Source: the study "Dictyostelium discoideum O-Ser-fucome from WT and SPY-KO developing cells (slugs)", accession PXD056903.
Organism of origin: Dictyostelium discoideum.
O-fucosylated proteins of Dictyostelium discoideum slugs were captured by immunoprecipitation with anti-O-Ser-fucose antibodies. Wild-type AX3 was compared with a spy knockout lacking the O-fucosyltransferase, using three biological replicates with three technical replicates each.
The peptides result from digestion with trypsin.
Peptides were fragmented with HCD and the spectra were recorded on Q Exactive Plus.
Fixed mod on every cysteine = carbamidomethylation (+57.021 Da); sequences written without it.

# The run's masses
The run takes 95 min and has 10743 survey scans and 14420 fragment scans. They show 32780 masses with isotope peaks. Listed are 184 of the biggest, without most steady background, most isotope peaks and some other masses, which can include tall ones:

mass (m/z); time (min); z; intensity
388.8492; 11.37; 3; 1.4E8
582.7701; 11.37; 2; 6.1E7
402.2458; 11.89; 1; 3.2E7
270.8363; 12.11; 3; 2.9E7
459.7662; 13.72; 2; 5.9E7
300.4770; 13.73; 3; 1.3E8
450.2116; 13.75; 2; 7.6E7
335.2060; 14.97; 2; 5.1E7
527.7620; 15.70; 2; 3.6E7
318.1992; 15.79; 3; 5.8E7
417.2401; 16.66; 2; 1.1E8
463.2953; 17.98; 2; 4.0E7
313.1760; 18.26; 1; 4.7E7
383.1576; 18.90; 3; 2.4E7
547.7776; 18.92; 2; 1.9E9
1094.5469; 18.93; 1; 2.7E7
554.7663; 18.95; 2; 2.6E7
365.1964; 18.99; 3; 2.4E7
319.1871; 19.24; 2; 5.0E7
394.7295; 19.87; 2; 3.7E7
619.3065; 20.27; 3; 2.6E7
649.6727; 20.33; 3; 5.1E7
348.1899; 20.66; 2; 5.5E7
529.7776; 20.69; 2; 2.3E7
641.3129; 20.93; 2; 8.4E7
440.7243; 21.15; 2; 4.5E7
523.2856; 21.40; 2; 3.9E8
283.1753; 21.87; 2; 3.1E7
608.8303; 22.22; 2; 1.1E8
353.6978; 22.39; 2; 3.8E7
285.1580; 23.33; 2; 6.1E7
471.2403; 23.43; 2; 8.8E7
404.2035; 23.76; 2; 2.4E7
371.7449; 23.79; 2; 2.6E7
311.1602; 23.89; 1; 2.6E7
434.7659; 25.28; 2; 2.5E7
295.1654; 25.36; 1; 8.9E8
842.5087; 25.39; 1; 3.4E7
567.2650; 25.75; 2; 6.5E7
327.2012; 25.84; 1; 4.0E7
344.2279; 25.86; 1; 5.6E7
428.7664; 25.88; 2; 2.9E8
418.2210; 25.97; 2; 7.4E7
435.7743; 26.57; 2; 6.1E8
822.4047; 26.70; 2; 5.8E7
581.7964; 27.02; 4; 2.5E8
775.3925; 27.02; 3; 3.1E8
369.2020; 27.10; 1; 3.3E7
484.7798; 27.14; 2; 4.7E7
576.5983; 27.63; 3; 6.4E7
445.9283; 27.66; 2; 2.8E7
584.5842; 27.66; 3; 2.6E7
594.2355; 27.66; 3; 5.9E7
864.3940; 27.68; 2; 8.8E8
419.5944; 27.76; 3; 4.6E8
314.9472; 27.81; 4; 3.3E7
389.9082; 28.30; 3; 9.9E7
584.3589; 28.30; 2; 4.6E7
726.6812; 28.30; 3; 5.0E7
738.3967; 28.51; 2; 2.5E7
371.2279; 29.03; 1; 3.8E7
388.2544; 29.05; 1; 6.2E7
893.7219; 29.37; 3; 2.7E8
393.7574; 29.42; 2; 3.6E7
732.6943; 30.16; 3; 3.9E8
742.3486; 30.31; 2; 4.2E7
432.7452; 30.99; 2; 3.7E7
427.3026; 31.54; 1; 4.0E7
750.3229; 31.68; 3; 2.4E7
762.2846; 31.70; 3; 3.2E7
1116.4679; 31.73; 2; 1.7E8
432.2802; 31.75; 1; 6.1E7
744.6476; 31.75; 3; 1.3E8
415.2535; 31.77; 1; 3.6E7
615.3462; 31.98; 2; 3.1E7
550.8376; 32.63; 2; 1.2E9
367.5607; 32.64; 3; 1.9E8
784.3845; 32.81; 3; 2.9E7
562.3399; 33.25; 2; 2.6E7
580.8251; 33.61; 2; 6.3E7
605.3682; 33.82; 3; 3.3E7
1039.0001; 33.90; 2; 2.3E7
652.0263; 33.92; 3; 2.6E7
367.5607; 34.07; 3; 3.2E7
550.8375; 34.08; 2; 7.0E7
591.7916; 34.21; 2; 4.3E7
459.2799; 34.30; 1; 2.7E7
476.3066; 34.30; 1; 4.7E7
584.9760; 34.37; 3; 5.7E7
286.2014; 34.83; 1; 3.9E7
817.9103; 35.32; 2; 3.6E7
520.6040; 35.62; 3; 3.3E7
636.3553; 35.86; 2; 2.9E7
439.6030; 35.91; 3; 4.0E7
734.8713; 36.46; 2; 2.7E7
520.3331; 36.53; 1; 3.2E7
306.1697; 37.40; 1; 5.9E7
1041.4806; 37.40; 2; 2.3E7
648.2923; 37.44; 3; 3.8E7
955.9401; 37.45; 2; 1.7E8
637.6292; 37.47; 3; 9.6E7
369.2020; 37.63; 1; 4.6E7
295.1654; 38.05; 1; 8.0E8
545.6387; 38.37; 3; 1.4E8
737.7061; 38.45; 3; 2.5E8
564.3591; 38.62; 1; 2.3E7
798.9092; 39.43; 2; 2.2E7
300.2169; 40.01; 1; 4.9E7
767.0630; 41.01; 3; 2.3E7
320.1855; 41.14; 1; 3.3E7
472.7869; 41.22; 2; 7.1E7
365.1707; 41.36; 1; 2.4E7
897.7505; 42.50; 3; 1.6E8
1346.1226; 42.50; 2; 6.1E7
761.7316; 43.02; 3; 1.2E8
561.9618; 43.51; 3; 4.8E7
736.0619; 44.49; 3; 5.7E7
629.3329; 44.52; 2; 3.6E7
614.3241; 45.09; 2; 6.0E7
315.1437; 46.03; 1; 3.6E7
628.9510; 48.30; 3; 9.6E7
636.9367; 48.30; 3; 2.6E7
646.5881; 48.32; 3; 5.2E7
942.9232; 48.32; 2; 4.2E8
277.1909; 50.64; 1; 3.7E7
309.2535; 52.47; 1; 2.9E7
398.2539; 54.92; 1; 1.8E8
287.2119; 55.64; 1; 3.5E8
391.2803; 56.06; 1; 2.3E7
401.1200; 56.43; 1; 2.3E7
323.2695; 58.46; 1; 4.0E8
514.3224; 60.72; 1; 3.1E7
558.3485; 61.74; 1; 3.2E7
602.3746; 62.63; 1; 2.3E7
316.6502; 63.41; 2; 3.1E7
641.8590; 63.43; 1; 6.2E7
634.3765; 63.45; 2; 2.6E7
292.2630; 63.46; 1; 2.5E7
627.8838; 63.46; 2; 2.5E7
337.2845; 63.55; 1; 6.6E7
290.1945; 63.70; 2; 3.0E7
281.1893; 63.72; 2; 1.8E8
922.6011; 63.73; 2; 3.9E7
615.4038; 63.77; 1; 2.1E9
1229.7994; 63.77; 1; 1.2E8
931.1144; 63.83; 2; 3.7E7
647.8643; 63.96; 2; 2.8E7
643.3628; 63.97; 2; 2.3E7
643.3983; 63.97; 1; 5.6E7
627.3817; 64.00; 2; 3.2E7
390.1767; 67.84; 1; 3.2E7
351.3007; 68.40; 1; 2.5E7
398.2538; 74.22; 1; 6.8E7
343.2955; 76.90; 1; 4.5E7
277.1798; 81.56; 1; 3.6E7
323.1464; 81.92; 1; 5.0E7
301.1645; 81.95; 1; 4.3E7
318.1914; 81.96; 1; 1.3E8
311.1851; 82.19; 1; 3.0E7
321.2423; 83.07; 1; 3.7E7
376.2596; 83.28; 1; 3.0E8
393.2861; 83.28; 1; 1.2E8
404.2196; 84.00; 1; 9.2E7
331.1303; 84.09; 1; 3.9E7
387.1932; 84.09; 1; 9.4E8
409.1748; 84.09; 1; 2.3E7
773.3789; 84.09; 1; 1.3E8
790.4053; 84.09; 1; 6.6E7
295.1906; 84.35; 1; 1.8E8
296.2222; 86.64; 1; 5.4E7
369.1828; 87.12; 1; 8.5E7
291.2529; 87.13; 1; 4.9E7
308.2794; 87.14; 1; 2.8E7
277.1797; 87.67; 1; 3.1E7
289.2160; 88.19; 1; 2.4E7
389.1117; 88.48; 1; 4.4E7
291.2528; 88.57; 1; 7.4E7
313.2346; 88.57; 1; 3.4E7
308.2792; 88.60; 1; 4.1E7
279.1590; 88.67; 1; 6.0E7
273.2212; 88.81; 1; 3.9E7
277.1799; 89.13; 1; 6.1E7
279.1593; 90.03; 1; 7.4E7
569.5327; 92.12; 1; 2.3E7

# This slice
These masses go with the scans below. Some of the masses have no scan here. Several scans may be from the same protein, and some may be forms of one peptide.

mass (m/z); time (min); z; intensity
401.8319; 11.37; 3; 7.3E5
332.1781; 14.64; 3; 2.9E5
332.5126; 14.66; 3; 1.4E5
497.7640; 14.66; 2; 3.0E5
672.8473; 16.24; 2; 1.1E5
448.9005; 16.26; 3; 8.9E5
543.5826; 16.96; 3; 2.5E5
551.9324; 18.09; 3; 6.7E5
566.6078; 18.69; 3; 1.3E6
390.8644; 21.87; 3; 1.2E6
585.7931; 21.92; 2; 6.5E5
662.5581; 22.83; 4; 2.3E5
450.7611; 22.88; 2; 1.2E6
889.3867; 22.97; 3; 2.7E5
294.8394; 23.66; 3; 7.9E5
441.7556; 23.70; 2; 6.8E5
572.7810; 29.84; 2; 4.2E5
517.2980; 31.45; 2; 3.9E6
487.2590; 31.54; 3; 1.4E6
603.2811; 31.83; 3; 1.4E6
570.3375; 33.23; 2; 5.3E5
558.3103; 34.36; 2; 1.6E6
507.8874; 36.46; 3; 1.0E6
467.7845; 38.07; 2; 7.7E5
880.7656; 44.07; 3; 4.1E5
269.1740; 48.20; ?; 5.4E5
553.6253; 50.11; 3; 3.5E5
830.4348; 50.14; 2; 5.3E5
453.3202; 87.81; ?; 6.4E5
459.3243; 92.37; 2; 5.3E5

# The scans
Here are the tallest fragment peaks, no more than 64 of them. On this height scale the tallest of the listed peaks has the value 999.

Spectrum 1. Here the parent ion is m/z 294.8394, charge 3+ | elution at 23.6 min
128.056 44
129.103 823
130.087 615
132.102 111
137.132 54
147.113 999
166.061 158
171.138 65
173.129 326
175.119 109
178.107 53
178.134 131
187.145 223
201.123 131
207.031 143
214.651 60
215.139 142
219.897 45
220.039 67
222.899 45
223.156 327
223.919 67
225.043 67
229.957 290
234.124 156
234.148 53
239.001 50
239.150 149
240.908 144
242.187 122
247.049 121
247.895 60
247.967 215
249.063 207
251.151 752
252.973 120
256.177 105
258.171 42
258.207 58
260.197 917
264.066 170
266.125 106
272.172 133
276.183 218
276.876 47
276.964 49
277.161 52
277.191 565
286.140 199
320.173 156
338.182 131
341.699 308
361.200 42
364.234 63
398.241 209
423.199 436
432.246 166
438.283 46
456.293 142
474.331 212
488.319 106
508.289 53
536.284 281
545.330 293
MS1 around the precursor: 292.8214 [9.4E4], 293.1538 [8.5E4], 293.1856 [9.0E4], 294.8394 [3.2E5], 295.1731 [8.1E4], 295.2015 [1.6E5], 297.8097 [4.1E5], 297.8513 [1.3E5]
Likeliest peptide: SLHLGDIK [confident]
Protein: FNIP repeat-containing protein (DDB_G0283195, Q1ZXF9)
Peak assignments:
147.113: y1
260.197: y2
432.246: y4
545.330: y5
341.699: y6++
398.241: y7++
201.123: b2
338.182: b3
508.289: b5
129.103: y1-H2O
130.087: y1-NH3
242.187: y2-H2O
320.173: b3-H2O
173.129: a2
286.140: internal-LGD
364.234: internal-LHL
423.199: internal-HLGD

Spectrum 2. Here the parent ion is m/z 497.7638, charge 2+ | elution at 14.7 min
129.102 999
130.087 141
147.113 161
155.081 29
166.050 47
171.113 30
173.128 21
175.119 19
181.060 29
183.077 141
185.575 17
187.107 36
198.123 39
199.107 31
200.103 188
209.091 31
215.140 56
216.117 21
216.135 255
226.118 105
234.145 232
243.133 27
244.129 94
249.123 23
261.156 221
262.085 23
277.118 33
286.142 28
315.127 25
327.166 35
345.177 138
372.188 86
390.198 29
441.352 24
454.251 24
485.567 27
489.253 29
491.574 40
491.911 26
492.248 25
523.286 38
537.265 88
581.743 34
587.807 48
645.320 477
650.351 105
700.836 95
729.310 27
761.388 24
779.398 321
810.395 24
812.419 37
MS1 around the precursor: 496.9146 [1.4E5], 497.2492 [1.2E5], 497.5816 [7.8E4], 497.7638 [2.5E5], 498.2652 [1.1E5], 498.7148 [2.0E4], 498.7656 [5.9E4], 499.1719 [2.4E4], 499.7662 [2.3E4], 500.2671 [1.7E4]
Likeliest peptide: SKEIFENK [confident]
Protein: FNIP repeat-containing protein (DDB_G0283195, Q1ZXF9)
Peak assignments:
147.113: y1
261.156: y2
390.198: y3
537.265: y4
650.351: y5
779.398: y6
454.251: y7++
216.135: b2
345.177: b3
129.102: y1-H2O
130.087: y1-NH3
244.129: y2-NH3
372.188: y3-H2O
761.388: y6-H2O
198.123: b2-H2O
199.107: b2-NH3
327.166: b3-H2O
489.253: parent-NH3++

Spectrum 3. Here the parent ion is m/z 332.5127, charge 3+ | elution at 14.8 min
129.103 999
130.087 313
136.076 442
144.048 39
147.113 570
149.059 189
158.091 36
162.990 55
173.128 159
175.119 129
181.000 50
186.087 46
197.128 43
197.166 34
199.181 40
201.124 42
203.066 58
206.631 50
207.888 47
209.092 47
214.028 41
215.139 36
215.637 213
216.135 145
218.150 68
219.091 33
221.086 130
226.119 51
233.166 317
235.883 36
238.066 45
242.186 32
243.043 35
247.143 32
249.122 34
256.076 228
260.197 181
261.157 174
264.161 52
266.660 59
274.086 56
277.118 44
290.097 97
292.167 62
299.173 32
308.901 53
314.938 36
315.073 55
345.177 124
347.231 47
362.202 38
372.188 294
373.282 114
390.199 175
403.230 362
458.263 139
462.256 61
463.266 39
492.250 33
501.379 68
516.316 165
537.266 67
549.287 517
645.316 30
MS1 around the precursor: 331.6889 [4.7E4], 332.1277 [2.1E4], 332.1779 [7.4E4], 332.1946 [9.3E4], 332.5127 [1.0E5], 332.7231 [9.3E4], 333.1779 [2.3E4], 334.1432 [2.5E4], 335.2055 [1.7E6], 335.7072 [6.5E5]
Likeliest peptide: SKEIFENK picked at isotope +1 [confident]
Protein: FNIP repeat-containing protein (DDB_G0283195, Q1ZXF9)
Peak assignments:
147.113: y1
261.157: y2
390.199: y3
537.266: y4
216.135: b2
345.177: b3
458.263: b4
129.103: y1-H2O
130.087: y1-NH3
372.188: y3-H2O

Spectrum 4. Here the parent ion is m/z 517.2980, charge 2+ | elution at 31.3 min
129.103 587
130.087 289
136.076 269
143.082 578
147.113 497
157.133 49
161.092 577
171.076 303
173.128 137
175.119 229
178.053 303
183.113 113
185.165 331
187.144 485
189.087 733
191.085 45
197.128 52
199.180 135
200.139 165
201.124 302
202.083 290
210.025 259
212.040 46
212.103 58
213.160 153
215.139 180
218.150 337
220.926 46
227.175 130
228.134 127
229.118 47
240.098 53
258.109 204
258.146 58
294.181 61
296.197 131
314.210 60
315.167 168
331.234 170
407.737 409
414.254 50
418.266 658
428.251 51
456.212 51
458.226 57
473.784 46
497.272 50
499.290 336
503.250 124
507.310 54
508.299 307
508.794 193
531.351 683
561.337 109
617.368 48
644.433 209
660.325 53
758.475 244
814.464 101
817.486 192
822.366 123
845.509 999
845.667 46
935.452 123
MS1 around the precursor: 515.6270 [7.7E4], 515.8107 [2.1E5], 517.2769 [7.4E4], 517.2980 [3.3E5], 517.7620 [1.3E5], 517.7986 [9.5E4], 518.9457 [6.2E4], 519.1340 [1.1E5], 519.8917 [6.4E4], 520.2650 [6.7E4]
Likeliest peptide: STSNILSLAK [confident]
Protein: FNIP repeat-containing protein (DDB_G0283195, Q1ZXF9)
Peak assignments:
147.113: y1
218.150: y2
331.234: y3
418.266: y4
531.351: y5
644.433: y6
758.475: y7
845.509: y8
473.784: y9++
189.087: b2
503.250: b5
129.103: y1-H2O
130.087: y1-NH3
200.139: y2-H2O
201.124: y2-NH3
314.210: y3-NH3
414.254: y8-H2O++
171.076: b2-H2O
258.109: b3-H2O
161.092: a2
199.180: internal-IL-CO
202.083: internal-SN
227.175: internal-IL
228.134: internal-NI
315.167: internal-SNI
428.251: internal-SNIL

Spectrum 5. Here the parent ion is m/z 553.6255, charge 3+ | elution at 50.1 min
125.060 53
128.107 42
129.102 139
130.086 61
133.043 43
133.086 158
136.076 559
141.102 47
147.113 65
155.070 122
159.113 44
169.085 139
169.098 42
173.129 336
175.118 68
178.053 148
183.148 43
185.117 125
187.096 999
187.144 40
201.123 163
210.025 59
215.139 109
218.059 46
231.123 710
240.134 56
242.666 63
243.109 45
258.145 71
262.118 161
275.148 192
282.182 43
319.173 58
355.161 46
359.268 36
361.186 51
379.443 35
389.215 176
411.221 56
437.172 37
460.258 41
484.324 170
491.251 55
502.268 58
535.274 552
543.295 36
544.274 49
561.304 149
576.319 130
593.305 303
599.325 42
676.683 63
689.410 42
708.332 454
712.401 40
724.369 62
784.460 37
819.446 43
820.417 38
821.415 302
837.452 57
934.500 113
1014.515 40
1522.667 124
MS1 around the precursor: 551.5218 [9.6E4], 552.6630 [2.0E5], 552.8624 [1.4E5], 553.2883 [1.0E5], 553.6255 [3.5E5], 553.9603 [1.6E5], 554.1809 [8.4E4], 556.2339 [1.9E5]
Likeliest peptide: TVFNVYLLDGFNQK picked at isotope +1 [confident]
Protein: FNIP repeat-containing protein (DDB_G0283195, Q1ZXF9)
Peak assignments:
147.113: y1
389.215: y3
593.305: y5
708.332: y6
821.415: y7
934.500: y8
201.123: b2
561.304: b5
724.369: b6
837.452: b7
129.102: y1-H2O
130.086: y1-NH3
258.145: y2-NH3
543.295: b5-H2O
544.274: b5-NH3
819.446: b7-H2O
820.417: b7-NH3
173.129: a2
361.186: internal-VFN
460.258: internal-VFNV
136.076: immonium Y

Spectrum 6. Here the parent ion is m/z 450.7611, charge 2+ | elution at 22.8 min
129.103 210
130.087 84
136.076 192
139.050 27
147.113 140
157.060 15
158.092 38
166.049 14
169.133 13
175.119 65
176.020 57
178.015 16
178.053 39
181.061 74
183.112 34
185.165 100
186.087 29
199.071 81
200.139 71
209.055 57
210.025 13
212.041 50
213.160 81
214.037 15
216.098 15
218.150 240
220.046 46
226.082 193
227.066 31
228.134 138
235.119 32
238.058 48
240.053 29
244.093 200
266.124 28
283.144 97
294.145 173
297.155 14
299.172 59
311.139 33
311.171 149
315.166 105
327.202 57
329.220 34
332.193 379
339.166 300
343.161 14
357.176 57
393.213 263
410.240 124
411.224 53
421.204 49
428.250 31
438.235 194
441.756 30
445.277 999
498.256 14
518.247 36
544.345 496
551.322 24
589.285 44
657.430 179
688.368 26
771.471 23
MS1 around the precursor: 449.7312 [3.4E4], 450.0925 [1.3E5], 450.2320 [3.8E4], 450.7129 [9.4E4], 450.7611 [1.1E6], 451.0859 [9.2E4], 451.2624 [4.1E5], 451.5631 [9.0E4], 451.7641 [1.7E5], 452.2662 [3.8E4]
Likeliest peptide: ENLVINAK [confident]
Protein: FNIP repeat-containing protein (DDB_G0283195, Q1ZXF9)
Peak assignments:
147.113: y1
218.150: y2
332.193: y3
445.277: y4
544.345: y5
657.430: y6
329.220: y6++
771.471: y7
244.093: b2
357.176: b3
129.103: y1-H2O
130.087: y1-NH3
200.139: y2-H2O
315.166: y3-NH3
428.250: y4-NH3
226.082: b2-H2O
227.066: b2-NH3
339.166: b3-H2O
438.235: b4-H2O
551.322: b5-H2O
216.098: a2
441.756: parent-H2O++
158.092: internal-NA-CO
185.165: internal-LV-CO
186.087: internal-NA
213.160: internal-LV
228.134: internal-NL
299.172: internal-INA
327.202: internal-NLV

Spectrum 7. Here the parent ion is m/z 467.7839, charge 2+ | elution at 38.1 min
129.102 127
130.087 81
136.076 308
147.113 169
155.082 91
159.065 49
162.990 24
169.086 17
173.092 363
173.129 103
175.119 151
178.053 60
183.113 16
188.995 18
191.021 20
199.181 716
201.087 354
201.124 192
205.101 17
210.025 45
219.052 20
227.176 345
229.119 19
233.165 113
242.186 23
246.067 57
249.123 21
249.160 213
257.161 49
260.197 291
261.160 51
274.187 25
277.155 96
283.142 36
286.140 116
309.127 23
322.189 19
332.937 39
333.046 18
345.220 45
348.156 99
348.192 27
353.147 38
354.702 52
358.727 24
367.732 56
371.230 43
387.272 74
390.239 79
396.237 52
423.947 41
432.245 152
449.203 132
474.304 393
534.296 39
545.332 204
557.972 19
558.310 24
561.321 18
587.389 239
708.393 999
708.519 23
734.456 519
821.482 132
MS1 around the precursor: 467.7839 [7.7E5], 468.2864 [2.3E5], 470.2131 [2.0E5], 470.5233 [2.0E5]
Likeliest peptide: LLYLGDIK [confident]
Protein: FNIP repeat-containing protein (DDB_G0283195, Q1ZXF9)
Peak assignments:
147.113: y1
260.197: y2
432.245: y4
545.332: y5
708.393: y6
354.702: y6++
821.482: y7
227.176: b2
390.239: b3
129.102: y1-H2O
130.087: y1-NH3
242.186: y2-H2O
199.181: a2
201.124: internal-DI-CO
229.119: internal-DI
249.160: internal-LY-CO
277.155: internal-LY
286.140: internal-LGD
449.203: internal-YLGD
136.076: immonium Y

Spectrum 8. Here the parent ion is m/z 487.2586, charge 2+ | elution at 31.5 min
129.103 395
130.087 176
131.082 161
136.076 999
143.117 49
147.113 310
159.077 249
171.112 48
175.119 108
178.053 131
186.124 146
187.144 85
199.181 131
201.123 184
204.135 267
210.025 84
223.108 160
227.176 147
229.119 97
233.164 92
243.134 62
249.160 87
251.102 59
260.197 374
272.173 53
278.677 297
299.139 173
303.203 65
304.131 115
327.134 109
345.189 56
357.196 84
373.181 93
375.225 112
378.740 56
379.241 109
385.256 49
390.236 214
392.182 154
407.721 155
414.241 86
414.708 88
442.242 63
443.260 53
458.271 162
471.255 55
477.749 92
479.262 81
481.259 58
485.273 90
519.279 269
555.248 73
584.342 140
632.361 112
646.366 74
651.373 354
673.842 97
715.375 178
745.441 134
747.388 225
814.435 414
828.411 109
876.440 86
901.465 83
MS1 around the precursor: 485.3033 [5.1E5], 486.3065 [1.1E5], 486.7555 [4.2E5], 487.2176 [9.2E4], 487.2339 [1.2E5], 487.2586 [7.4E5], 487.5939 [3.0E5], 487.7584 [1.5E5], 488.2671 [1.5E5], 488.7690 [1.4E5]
Likeliest peptide: ASYYIDIK picked at isotope +1 [confident]
Protein: FNIP repeat-containing protein (DDB_G0283195, Q1ZXF9)
Peak assignments:
147.113: y1
260.197: y2
375.225: y3
651.373: y5
814.435: y6
407.721: y6++
901.465: y7
159.077: b2
129.103: y1-H2O
130.087: y1-NH3
304.131: b3-H2O
131.082: a2
477.749: parent-H2O++
392.182: internal-YID
555.248: internal-YYID
136.076: immonium Y

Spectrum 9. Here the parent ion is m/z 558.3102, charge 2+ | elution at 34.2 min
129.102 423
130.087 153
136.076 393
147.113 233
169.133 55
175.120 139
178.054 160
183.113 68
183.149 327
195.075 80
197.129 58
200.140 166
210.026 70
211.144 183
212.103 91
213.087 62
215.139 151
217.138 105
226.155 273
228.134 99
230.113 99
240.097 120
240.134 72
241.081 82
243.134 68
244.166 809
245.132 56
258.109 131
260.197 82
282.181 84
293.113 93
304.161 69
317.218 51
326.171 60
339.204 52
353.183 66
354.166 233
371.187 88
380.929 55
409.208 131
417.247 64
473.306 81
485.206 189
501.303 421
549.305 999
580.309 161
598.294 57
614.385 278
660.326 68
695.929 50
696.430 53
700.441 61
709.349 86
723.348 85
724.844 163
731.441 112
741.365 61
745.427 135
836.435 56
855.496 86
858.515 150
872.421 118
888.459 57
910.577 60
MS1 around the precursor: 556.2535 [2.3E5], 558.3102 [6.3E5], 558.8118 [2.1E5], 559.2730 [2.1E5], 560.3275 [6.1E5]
Likeliest peptide: QELMIGSIPK [confident]
Protein: FNIP repeat-containing protein (DDB_G0283195, Q1ZXF9)
Peak assignments:
147.113: y1
244.166: y2
501.303: y5
614.385: y6
745.427: y7
858.515: y8
258.109: b2
129.102: y1-H2O
130.087: y1-NH3
226.155: y2-H2O
240.097: b2-H2O
241.081: b2-NH3
353.183: b3-H2O
354.166: b3-NH3
485.206: b4-NH3
598.294: b5-NH3
741.365: b7-H2O
230.113: a2
549.305: parent-H2O++
183.149: internal-IP-CO
211.144: internal-IP
215.139: internal-EL-CO
217.138: internal-LM-CO
243.134: internal-EL
245.132: internal-LM

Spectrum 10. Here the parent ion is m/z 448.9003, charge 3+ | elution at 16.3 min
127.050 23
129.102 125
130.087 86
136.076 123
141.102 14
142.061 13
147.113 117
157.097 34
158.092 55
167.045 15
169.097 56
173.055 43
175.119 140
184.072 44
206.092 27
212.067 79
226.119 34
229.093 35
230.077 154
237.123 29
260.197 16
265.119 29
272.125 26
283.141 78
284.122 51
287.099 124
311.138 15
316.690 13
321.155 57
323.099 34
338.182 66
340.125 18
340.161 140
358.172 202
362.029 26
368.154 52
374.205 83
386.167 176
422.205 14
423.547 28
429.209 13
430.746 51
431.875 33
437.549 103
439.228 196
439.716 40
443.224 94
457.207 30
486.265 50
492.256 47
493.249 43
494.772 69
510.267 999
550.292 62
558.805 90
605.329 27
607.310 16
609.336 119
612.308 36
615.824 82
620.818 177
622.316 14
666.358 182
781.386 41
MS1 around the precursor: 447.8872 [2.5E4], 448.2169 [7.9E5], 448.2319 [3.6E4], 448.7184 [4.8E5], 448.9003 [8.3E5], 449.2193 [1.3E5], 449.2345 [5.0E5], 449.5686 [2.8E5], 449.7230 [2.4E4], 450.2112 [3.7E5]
Likeliest peptide: NNQQLDRDTIK [confident]
Protein: FNIP repeat-containing protein (DDB_G0283195, Q1ZXF9)
Peak assignments:
147.113: y1
260.197: y2
316.690: y5++
374.205: y6++
430.746: y7++
494.772: y8++
558.805: y9++
615.824: y10++
229.093: b2
129.102: y1-H2O
130.087: y1-NH3
486.265: y8-NH3++
550.292: y9-NH3++
607.310: y10-NH3++
212.067: b2-NH3
340.125: b3-NH3
443.224: parent-NH3+++

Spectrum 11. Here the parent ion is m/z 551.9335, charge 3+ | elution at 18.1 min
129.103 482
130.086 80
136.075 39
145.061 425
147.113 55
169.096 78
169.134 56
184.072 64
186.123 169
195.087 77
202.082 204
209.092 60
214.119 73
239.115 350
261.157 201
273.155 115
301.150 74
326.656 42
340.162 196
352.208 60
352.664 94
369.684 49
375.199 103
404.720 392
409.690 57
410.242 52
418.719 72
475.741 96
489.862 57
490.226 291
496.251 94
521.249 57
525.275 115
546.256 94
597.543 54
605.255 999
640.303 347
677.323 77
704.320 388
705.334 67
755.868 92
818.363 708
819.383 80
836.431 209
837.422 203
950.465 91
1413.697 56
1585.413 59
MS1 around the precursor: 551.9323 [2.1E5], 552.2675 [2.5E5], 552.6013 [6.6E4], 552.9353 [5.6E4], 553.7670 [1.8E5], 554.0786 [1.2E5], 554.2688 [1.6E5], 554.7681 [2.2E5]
Likeliest peptide: SGGVTHTPVNVDDNNK [confident]
Protein: Extracellular matrix protein A (ecmA, Q54YG2)
Peak assignments:
147.113: y1
261.157: y2
375.199: y3
490.226: y4
605.255: y5
704.320: y6
352.664: y6++
818.363: y7
409.690: y7++
677.323: y12++
145.061: b2
202.082: b3
301.150: b4
640.303: b7
836.431: b9
418.719: b9++
950.465: b10
475.741: b10++
525.275: b11++
129.103: y1-H2O
130.086: y1-NH3
184.072: b3-H2O
521.249: b6-H2O
273.155: a4
546.256: parent-NH3+++
186.123: internal-VN-CO
214.119: internal-VN
239.115: internal-TH
340.162: internal-THT
410.242: internal-PVNV

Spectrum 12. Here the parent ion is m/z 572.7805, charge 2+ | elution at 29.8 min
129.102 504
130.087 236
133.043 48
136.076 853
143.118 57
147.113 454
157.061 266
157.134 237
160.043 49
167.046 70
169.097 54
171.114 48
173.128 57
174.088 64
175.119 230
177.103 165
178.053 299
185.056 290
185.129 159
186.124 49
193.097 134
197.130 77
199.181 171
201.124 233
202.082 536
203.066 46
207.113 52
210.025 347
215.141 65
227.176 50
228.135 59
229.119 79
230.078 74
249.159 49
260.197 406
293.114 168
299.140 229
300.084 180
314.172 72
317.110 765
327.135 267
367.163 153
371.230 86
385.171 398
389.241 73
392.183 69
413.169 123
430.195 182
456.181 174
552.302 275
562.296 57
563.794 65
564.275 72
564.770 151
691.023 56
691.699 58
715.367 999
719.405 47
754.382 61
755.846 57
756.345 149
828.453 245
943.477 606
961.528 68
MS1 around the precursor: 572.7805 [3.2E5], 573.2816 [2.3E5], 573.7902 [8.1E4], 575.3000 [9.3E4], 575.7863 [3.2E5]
Likeliest peptide: SNDIYYEIK [confident]
Protein: FNIP repeat-containing protein (DDB_G0283195, Q1ZXF9)
Peak assignments:
147.113: y1
260.197: y2
389.241: y3
552.302: y4
715.367: y5
828.453: y6
943.477: y7
202.082: b2
317.110: b3
430.195: b4
129.102: y1-H2O
130.087: y1-NH3
371.230: y3-H2O
185.056: b2-NH3
300.084: b3-NH3
413.169: b4-NH3
174.088: a2
201.124: internal-DI-CO
229.119: internal-DI
230.078: internal-ND
293.114: internal-YE
299.140: internal-YY-CO
327.135: internal-YY
392.183: internal-DIY
136.076: immonium Y

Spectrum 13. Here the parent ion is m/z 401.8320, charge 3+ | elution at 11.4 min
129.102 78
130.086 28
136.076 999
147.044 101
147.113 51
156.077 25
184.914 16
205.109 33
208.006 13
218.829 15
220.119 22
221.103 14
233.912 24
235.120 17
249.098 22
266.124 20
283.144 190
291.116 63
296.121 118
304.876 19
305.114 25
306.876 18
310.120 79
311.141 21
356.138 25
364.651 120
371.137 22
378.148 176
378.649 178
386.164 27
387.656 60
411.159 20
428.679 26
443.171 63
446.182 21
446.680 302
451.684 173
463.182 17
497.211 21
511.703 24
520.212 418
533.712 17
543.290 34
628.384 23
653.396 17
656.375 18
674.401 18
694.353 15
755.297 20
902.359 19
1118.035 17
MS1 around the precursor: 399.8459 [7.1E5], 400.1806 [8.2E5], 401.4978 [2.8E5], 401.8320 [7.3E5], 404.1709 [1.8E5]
Likeliest peptide: not identified

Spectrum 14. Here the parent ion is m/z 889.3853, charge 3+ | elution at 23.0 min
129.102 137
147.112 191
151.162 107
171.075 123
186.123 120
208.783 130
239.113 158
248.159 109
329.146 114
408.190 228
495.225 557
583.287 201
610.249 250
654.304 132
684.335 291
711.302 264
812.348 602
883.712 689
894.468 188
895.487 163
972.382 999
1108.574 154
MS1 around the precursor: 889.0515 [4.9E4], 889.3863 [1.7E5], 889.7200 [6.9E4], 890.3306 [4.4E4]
Likeliest peptide: STGVTHTPINVDDNNQCTTDSCTK picked at isotope +1 [possible]; alternatively STGVTHTPIN(+0.98)VDDNNQCTTDSCTK [unlikely]; alternatively STGVTHTPINVDDN(+0.98)NQCTTDSCTK [unlikely]
Either deamidation, or the instrument picked a heavier isotope.
Protein: Extracellular matrix protein A (ecmA, Q54YG2)
Peak assignments for the leading candidate:
147.112: y1
248.159: y2
408.190: y3
495.225: y4
610.249: y5
711.302: y6
812.348: y7
972.382: y8
583.287: b6
684.335: b7
894.468: b9
129.102: y1-H2O
239.113: y4-H2O++
171.075: b2-H2O
329.146: internal-NVD

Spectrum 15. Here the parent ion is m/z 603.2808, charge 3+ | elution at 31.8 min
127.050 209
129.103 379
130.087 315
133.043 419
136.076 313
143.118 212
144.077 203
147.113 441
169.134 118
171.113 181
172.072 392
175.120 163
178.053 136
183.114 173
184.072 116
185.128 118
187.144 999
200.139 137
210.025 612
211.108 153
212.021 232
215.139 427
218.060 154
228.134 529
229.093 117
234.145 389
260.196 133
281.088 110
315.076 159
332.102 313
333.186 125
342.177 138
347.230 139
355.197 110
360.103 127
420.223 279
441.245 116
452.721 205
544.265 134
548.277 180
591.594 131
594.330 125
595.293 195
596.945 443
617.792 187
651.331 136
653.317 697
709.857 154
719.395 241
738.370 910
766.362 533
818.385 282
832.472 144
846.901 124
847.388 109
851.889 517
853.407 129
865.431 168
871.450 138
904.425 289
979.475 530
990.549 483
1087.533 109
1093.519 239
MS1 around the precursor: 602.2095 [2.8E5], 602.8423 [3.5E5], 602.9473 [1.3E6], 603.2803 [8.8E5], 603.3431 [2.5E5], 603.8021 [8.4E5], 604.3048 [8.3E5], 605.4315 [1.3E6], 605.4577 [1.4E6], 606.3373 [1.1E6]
Likeliest peptide: NGCGIAFTDHCNILSK picked at isotope +1 [confident]
Protein: FNIP repeat-containing protein (DDB_G0283195, Q1ZXF9)
Peak assignments:
147.113: y1
234.145: y2
347.230: y3
871.450: y7
1087.533: y9
544.265: y9++
617.792: y10++
653.317: y11++
709.857: y12++
738.370: y13++
818.385: y14++
846.901: y15++
172.072: b2
332.102: b3
129.103: y1-H2O
130.087: y1-NH3
315.076: b3-NH3
144.077: a2
596.945: parent-H2O+++
133.043: immonium C(cam)

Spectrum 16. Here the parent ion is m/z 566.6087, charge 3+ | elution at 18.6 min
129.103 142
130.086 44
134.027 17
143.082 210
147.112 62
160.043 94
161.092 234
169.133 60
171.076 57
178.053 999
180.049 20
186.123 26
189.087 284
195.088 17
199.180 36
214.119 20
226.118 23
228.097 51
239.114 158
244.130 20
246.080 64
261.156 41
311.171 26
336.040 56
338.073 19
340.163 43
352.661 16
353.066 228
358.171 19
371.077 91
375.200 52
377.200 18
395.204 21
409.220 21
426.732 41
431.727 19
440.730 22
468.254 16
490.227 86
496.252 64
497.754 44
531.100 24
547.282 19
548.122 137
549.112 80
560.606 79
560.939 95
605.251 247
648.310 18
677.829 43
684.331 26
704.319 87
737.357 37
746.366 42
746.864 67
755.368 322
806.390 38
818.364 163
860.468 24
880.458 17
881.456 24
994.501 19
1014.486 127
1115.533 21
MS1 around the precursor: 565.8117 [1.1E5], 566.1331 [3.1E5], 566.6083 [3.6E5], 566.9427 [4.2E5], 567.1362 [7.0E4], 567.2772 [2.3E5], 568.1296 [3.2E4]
Likeliest peptide: STGVTHTPVNVDDNNK [confident]
Protein: Extracellular matrix protein A (ecmA, Q54YG2)
Peak assignments:
147.112: y1
261.156: y2
375.200: y3
490.227: y4
605.251: y5
704.319: y6
352.661: y6++
818.364: y7
1014.486: y9
1115.533: y10
755.368: y14++
189.087: b2
684.331: b7
880.458: b9
440.730: b9++
994.501: b10
497.754: b10++
547.282: b11++
129.103: y1-H2O
130.086: y1-NH3
244.130: y2-NH3
358.171: y3-NH3
746.366: y14-H2O++
746.864: y14-NH3++
171.076: b2-H2O
228.097: b3-H2O
431.727: b9-H2O++
161.092: a2
560.606: parent-H2O+++
560.939: parent-NH3+++
186.123: internal-VN-CO
214.119: internal-VN
239.114: internal-TH
311.171: internal-PVN
340.163: internal-THT
395.204: internal-GVTH

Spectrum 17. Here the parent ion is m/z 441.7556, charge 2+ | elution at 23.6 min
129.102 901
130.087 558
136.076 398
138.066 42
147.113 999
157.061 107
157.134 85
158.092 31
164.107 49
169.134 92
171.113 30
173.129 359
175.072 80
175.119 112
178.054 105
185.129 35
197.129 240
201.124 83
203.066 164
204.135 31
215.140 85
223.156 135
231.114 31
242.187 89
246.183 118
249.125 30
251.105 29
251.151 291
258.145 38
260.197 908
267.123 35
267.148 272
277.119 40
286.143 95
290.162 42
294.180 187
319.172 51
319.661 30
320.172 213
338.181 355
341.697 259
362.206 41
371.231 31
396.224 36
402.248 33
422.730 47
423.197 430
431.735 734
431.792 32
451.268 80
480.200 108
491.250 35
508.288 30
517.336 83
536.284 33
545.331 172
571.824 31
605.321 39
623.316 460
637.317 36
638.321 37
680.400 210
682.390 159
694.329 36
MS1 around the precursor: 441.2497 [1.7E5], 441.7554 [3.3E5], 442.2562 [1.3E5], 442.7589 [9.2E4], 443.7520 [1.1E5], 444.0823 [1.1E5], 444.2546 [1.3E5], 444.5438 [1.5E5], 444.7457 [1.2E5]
Same neutral mass as scan 1, at another charge and at about the same time. Shared peaks include scan 1's b2, b3, b5, y1, y2, y5 and y6++.
Likeliest peptide: SLHLGDIK [confident]
Protein: FNIP repeat-containing protein (DDB_G0283195, Q1ZXF9)
Peak assignments:
147.113: y1
260.197: y2
545.331: y5
682.390: y6
341.697: y6++
201.124: b2
338.181: b3
451.268: b4
508.288: b5
623.316: b6
129.102: y1-H2O
130.087: y1-NH3
242.187: y2-H2O
320.172: b3-H2O
173.129: a2
171.113: internal-LG
223.156: internal-LH-CO
251.151: internal-LH
286.143: internal-LGD
423.197: internal-HLGD

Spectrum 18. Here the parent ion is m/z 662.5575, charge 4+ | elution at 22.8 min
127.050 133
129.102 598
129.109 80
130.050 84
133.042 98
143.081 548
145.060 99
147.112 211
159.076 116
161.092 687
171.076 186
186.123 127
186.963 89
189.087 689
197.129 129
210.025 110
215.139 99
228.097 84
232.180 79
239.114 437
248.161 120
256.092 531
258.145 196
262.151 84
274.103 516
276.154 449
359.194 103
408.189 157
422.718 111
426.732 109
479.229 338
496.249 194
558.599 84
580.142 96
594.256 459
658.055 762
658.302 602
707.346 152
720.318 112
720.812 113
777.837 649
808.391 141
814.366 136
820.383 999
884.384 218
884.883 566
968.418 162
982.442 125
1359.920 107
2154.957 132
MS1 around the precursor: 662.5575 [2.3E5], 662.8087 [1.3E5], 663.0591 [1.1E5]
Likeliest peptide: STGVTHTPVNVDDNNKCTIDACTK [confident]
Protein: Extracellular matrix protein A (ecmA, Q54YG2)
Peak assignments:
147.112: y1
248.161: y2
408.189: y3
479.229: y4
594.256: y5
707.346: y6
808.391: y7
968.418: y8
720.318: y12++
777.837: y13++
884.384: y15++
982.442: y17++
820.383: y22+++
189.087: b2
129.102: y1-H2O
171.076: b2-H2O
228.097: b3-H2O
161.092: a2
658.055: parent-H2O++++
658.302: parent-NH3++++
159.076: internal-TG
197.129: internal-PV
215.139: internal-TI
239.114: internal-TH
258.145: internal-TGV
359.194: internal-TGVT
133.042: immonium C(cam)

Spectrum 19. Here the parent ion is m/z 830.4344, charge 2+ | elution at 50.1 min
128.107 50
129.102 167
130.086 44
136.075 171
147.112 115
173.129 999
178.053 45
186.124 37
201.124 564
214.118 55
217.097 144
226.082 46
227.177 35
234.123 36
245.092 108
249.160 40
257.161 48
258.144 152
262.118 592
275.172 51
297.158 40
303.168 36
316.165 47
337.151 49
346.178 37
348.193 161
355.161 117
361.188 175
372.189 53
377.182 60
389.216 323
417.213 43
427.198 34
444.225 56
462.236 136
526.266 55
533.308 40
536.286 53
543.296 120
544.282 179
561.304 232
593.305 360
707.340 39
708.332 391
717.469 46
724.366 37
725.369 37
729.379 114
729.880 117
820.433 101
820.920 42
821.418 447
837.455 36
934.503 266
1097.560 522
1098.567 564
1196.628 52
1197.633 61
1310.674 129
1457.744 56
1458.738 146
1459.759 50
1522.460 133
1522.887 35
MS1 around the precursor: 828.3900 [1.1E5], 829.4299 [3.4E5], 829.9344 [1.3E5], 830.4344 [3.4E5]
Likeliest peptide: TVFNVYLLDGFNQK picked at isotope +2 [confident]
Protein: FNIP repeat-containing protein (DDB_G0283195, Q1ZXF9)
Peak assignments:
147.112: y1
275.172: y2
389.216: y3
536.286: y4
593.305: y5
708.332: y6
821.418: y7
934.503: y8
1097.560: y9
1196.628: y10
1310.674: y11
1457.744: y12
729.379: y12++
201.124: b2
348.193: b3
462.236: b4
561.304: b5
724.366: b6
837.455: b7
129.102: y1-H2O
130.086: y1-NH3
257.161: y2-H2O
258.144: y2-NH3
372.189: y3-NH3
444.225: b4-H2O
543.296: b5-H2O
544.282: b5-NH3
707.340: b6-NH3
173.129: a2
533.308: a5
820.433: parent-H2O++
820.920: parent-NH3++
186.124: internal-NV-CO
214.118: internal-NV
227.177: internal-LL
234.123: internal-FN-CO
262.118: internal-FN
361.188: internal-VFN
377.182: internal-NVY
136.075: immonium Y
725.369: b6 isotope
729.880: y12++ isotope
1098.567: y9 isotope
1197.633: y10 isotope
1458.738: y12 isotope

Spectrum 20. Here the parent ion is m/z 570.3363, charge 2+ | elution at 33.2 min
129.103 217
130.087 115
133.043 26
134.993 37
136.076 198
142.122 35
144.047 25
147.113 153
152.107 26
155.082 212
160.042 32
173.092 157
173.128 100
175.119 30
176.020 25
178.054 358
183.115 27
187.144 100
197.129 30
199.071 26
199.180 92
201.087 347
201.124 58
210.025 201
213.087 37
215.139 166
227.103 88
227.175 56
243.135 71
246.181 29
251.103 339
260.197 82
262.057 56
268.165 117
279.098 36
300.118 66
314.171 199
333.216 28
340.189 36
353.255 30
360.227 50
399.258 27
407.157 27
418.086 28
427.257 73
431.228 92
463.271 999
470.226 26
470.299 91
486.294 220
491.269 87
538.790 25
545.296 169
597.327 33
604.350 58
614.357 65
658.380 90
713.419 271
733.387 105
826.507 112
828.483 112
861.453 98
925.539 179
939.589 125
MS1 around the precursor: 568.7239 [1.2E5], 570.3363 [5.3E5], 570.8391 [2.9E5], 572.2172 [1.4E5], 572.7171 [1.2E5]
Likeliest peptide: LTPGILPDSVK [probable]
Protein: a variant or close relative of FNIP repeat-containing protein (DDB_G0283195, Q1ZXF9)
Peak assignments:
147.113: y1
246.181: y2
333.216: y3
545.296: y5
658.380: y6
828.483: y8
925.539: y9
463.271: y9++
215.139: b2
129.103: y1-H2O
130.087: y1-NH3
197.129: b2-H2O
187.144: a2
268.165: internal-PGI
300.118: internal-PDS
Probably co-isolated: DYQELMNVK (2+, m/z 570.28): b2 279.098, y3 360.227, b3 407.157, y4 491.269, y5 604.350, y6 733.387, y7 861.453

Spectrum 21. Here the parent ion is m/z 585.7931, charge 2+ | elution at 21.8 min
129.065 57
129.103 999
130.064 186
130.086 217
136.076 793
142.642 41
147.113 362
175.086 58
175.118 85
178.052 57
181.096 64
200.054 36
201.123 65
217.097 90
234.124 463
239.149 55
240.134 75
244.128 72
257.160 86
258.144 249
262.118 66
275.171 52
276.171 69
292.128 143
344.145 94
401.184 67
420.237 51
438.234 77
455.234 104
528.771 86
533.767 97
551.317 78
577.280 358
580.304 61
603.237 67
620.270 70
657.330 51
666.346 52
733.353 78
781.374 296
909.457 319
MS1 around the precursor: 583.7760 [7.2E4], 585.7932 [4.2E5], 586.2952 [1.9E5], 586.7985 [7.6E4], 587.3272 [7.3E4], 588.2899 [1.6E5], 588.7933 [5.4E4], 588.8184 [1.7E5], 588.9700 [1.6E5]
Likeliest peptide: NFKDDIYQK [confident]
Protein: FNIP repeat-containing protein (DDB_G0283195, Q1ZXF9)
Peak assignments:
147.113: y1
275.171: y2
438.234: y3
551.317: y4
666.346: y5
781.374: y6
455.234: y7++
528.771: y8++
262.118: b2
620.270: b5
733.353: b6
129.103: y1-H2O
130.086: y1-NH3
257.160: y2-H2O
258.144: y2-NH3
603.237: b5-NH3
234.124: a2
577.280: parent-NH3++
244.128: internal-KD
276.171: internal-FK
292.128: internal-YQ
344.145: internal-DDI
136.076: immonium Y

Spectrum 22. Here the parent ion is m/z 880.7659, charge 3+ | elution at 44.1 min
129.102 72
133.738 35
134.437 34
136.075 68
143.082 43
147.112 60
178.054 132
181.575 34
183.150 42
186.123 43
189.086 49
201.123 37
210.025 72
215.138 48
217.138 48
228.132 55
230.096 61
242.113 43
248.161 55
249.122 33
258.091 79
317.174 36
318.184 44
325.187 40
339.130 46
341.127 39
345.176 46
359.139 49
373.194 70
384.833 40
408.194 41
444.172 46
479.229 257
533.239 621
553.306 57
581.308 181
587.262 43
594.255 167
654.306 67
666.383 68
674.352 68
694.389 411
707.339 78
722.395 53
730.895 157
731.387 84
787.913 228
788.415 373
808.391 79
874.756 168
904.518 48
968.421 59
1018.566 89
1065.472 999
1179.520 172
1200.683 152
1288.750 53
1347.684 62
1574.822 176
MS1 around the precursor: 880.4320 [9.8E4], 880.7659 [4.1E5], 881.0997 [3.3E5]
Likeliest peptide: STGVVHIPINVDDLNPCTIDACTK picked at isotope +1 [confident]
Protein: Extracellular matrix protein A (ecmA, Q54YG2)
Peak assignments:
147.112: y1
248.161: y2
408.194: y3
479.229: y4
594.255: y5
707.339: y6
808.391: y7
968.421: y8
1065.472: y9
533.239: y9++
1179.520: y10
189.086: b2
345.176: b4
581.308: b6
694.389: b7
904.518: b9
1018.566: b10
1347.684: b13
674.352: b13++
730.895: b14++
1574.822: b15
787.913: b15++
129.102: y1-H2O
553.306: a6
874.756: parent-NH3+++
215.138: internal-TI
230.096: internal-PC-CO
258.091: internal-PC
325.187: internal-PIN
341.127: internal-PCT-H2O
359.139: internal-PCT
444.172: internal-NVDD
654.306: internal-PINVDD
788.415: b15++ isotope

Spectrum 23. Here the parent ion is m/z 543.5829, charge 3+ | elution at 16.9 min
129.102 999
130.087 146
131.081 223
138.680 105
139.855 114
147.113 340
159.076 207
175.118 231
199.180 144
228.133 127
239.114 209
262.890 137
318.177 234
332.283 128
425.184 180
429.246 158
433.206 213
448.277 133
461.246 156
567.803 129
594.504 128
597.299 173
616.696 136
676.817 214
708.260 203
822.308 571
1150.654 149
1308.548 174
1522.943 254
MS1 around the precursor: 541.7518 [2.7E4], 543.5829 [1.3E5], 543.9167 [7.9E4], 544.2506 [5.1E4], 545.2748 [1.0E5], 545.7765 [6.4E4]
Likeliest peptide: TGVTHTPINCDDGNK [confident]
Protein: Extracellular matrix protein A (ecmA, Q54YG2)
Peak assignments:
147.113: y1
131.081: y2++
318.177: y3
433.206: y4
708.260: y6
822.308: y7
159.076: b2
597.299: b6
461.246: b9++
129.102: y1-H2O
130.087: y1-NH3

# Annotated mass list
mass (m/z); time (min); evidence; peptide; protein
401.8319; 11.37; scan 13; no label; -
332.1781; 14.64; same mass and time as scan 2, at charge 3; SKEIFENK; FNIP repeat-containing protein (Q1ZXF9)
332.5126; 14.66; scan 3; SKEIFENK picked at isotope +1; FNIP repeat-containing protein (Q1ZXF9)
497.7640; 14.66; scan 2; SKEIFENK; FNIP repeat-containing protein (Q1ZXF9)
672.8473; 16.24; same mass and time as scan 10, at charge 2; NNQQLDRDTIK; FNIP repeat-containing protein (Q1ZXF9)
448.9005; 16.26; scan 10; NNQQLDRDTIK; FNIP repeat-containing protein (Q1ZXF9)
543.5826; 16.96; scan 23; TGVTHTPINCDDGNK; ecmA
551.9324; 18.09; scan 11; SGGVTHTPVNVDDNNK; ecmA
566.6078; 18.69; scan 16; STGVTHTPVNVDDNNK; ecmA
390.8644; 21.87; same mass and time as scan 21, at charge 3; NFKDDIYQK; FNIP repeat-containing protein (Q1ZXF9)
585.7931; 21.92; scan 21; NFKDDIYQK; FNIP repeat-containing protein (Q1ZXF9)
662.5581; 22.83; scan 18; STGVTHTPVNVDDNNKCTIDACTK; ecmA
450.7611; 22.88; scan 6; ENLVINAK; FNIP repeat-containing protein (Q1ZXF9)
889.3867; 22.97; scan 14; STGVTHTPINVDDNNQCTTDSCTK picked at isotope +1 (uncertain); ecmA
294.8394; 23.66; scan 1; SLHLGDIK; FNIP repeat-containing protein (Q1ZXF9)
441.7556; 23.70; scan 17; SLHLGDIK; FNIP repeat-containing protein (Q1ZXF9)
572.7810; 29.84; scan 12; SNDIYYEIK; FNIP repeat-containing protein (Q1ZXF9)
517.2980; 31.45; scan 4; STSNILSLAK; FNIP repeat-containing protein (Q1ZXF9)
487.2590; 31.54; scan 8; ASYYIDIK picked at isotope +1; FNIP repeat-containing protein (Q1ZXF9)
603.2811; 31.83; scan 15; NGCGIAFTDHCNILSK picked at isotope +1; FNIP repeat-containing protein (Q1ZXF9)
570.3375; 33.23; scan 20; LTPGILPDSVK; a variant or close relative of FNIP repeat-containing protein (Q1ZXF9)
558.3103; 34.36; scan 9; QELMIGSIPK; FNIP repeat-containing protein (Q1ZXF9)
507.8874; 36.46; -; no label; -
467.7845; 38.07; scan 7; LLYLGDIK; FNIP repeat-containing protein (Q1ZXF9)
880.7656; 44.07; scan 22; STGVVHIPINVDDLNPCTIDACTK picked at isotope +1; ecmA
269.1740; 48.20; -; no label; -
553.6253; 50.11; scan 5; TVFNVYLLDGFNQK picked at isotope +1; FNIP repeat-containing protein (Q1ZXF9)
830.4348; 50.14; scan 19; TVFNVYLLDGFNQK picked at isotope +2; FNIP repeat-containing protein (Q1ZXF9)
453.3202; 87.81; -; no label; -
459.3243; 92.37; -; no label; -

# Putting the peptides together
- Scans 1, 2, 3, 4, 5, 6, 7, 8, 9, 10, 12, 15, 17, 19, 20 and 21: 13 peptides of FNIP repeat-containing protein (DDB_G0283195, Q1ZXF9) or of its close relatives.
- Scans 11, 14, 16, 18, 22 and 23: 6 peptides of Extracellular matrix protein A (ecmA, Q54YG2). These scans cover residues 176-199, 296-319, 464-487, 1136-1151 and 1473-1487 of its 1710 residues.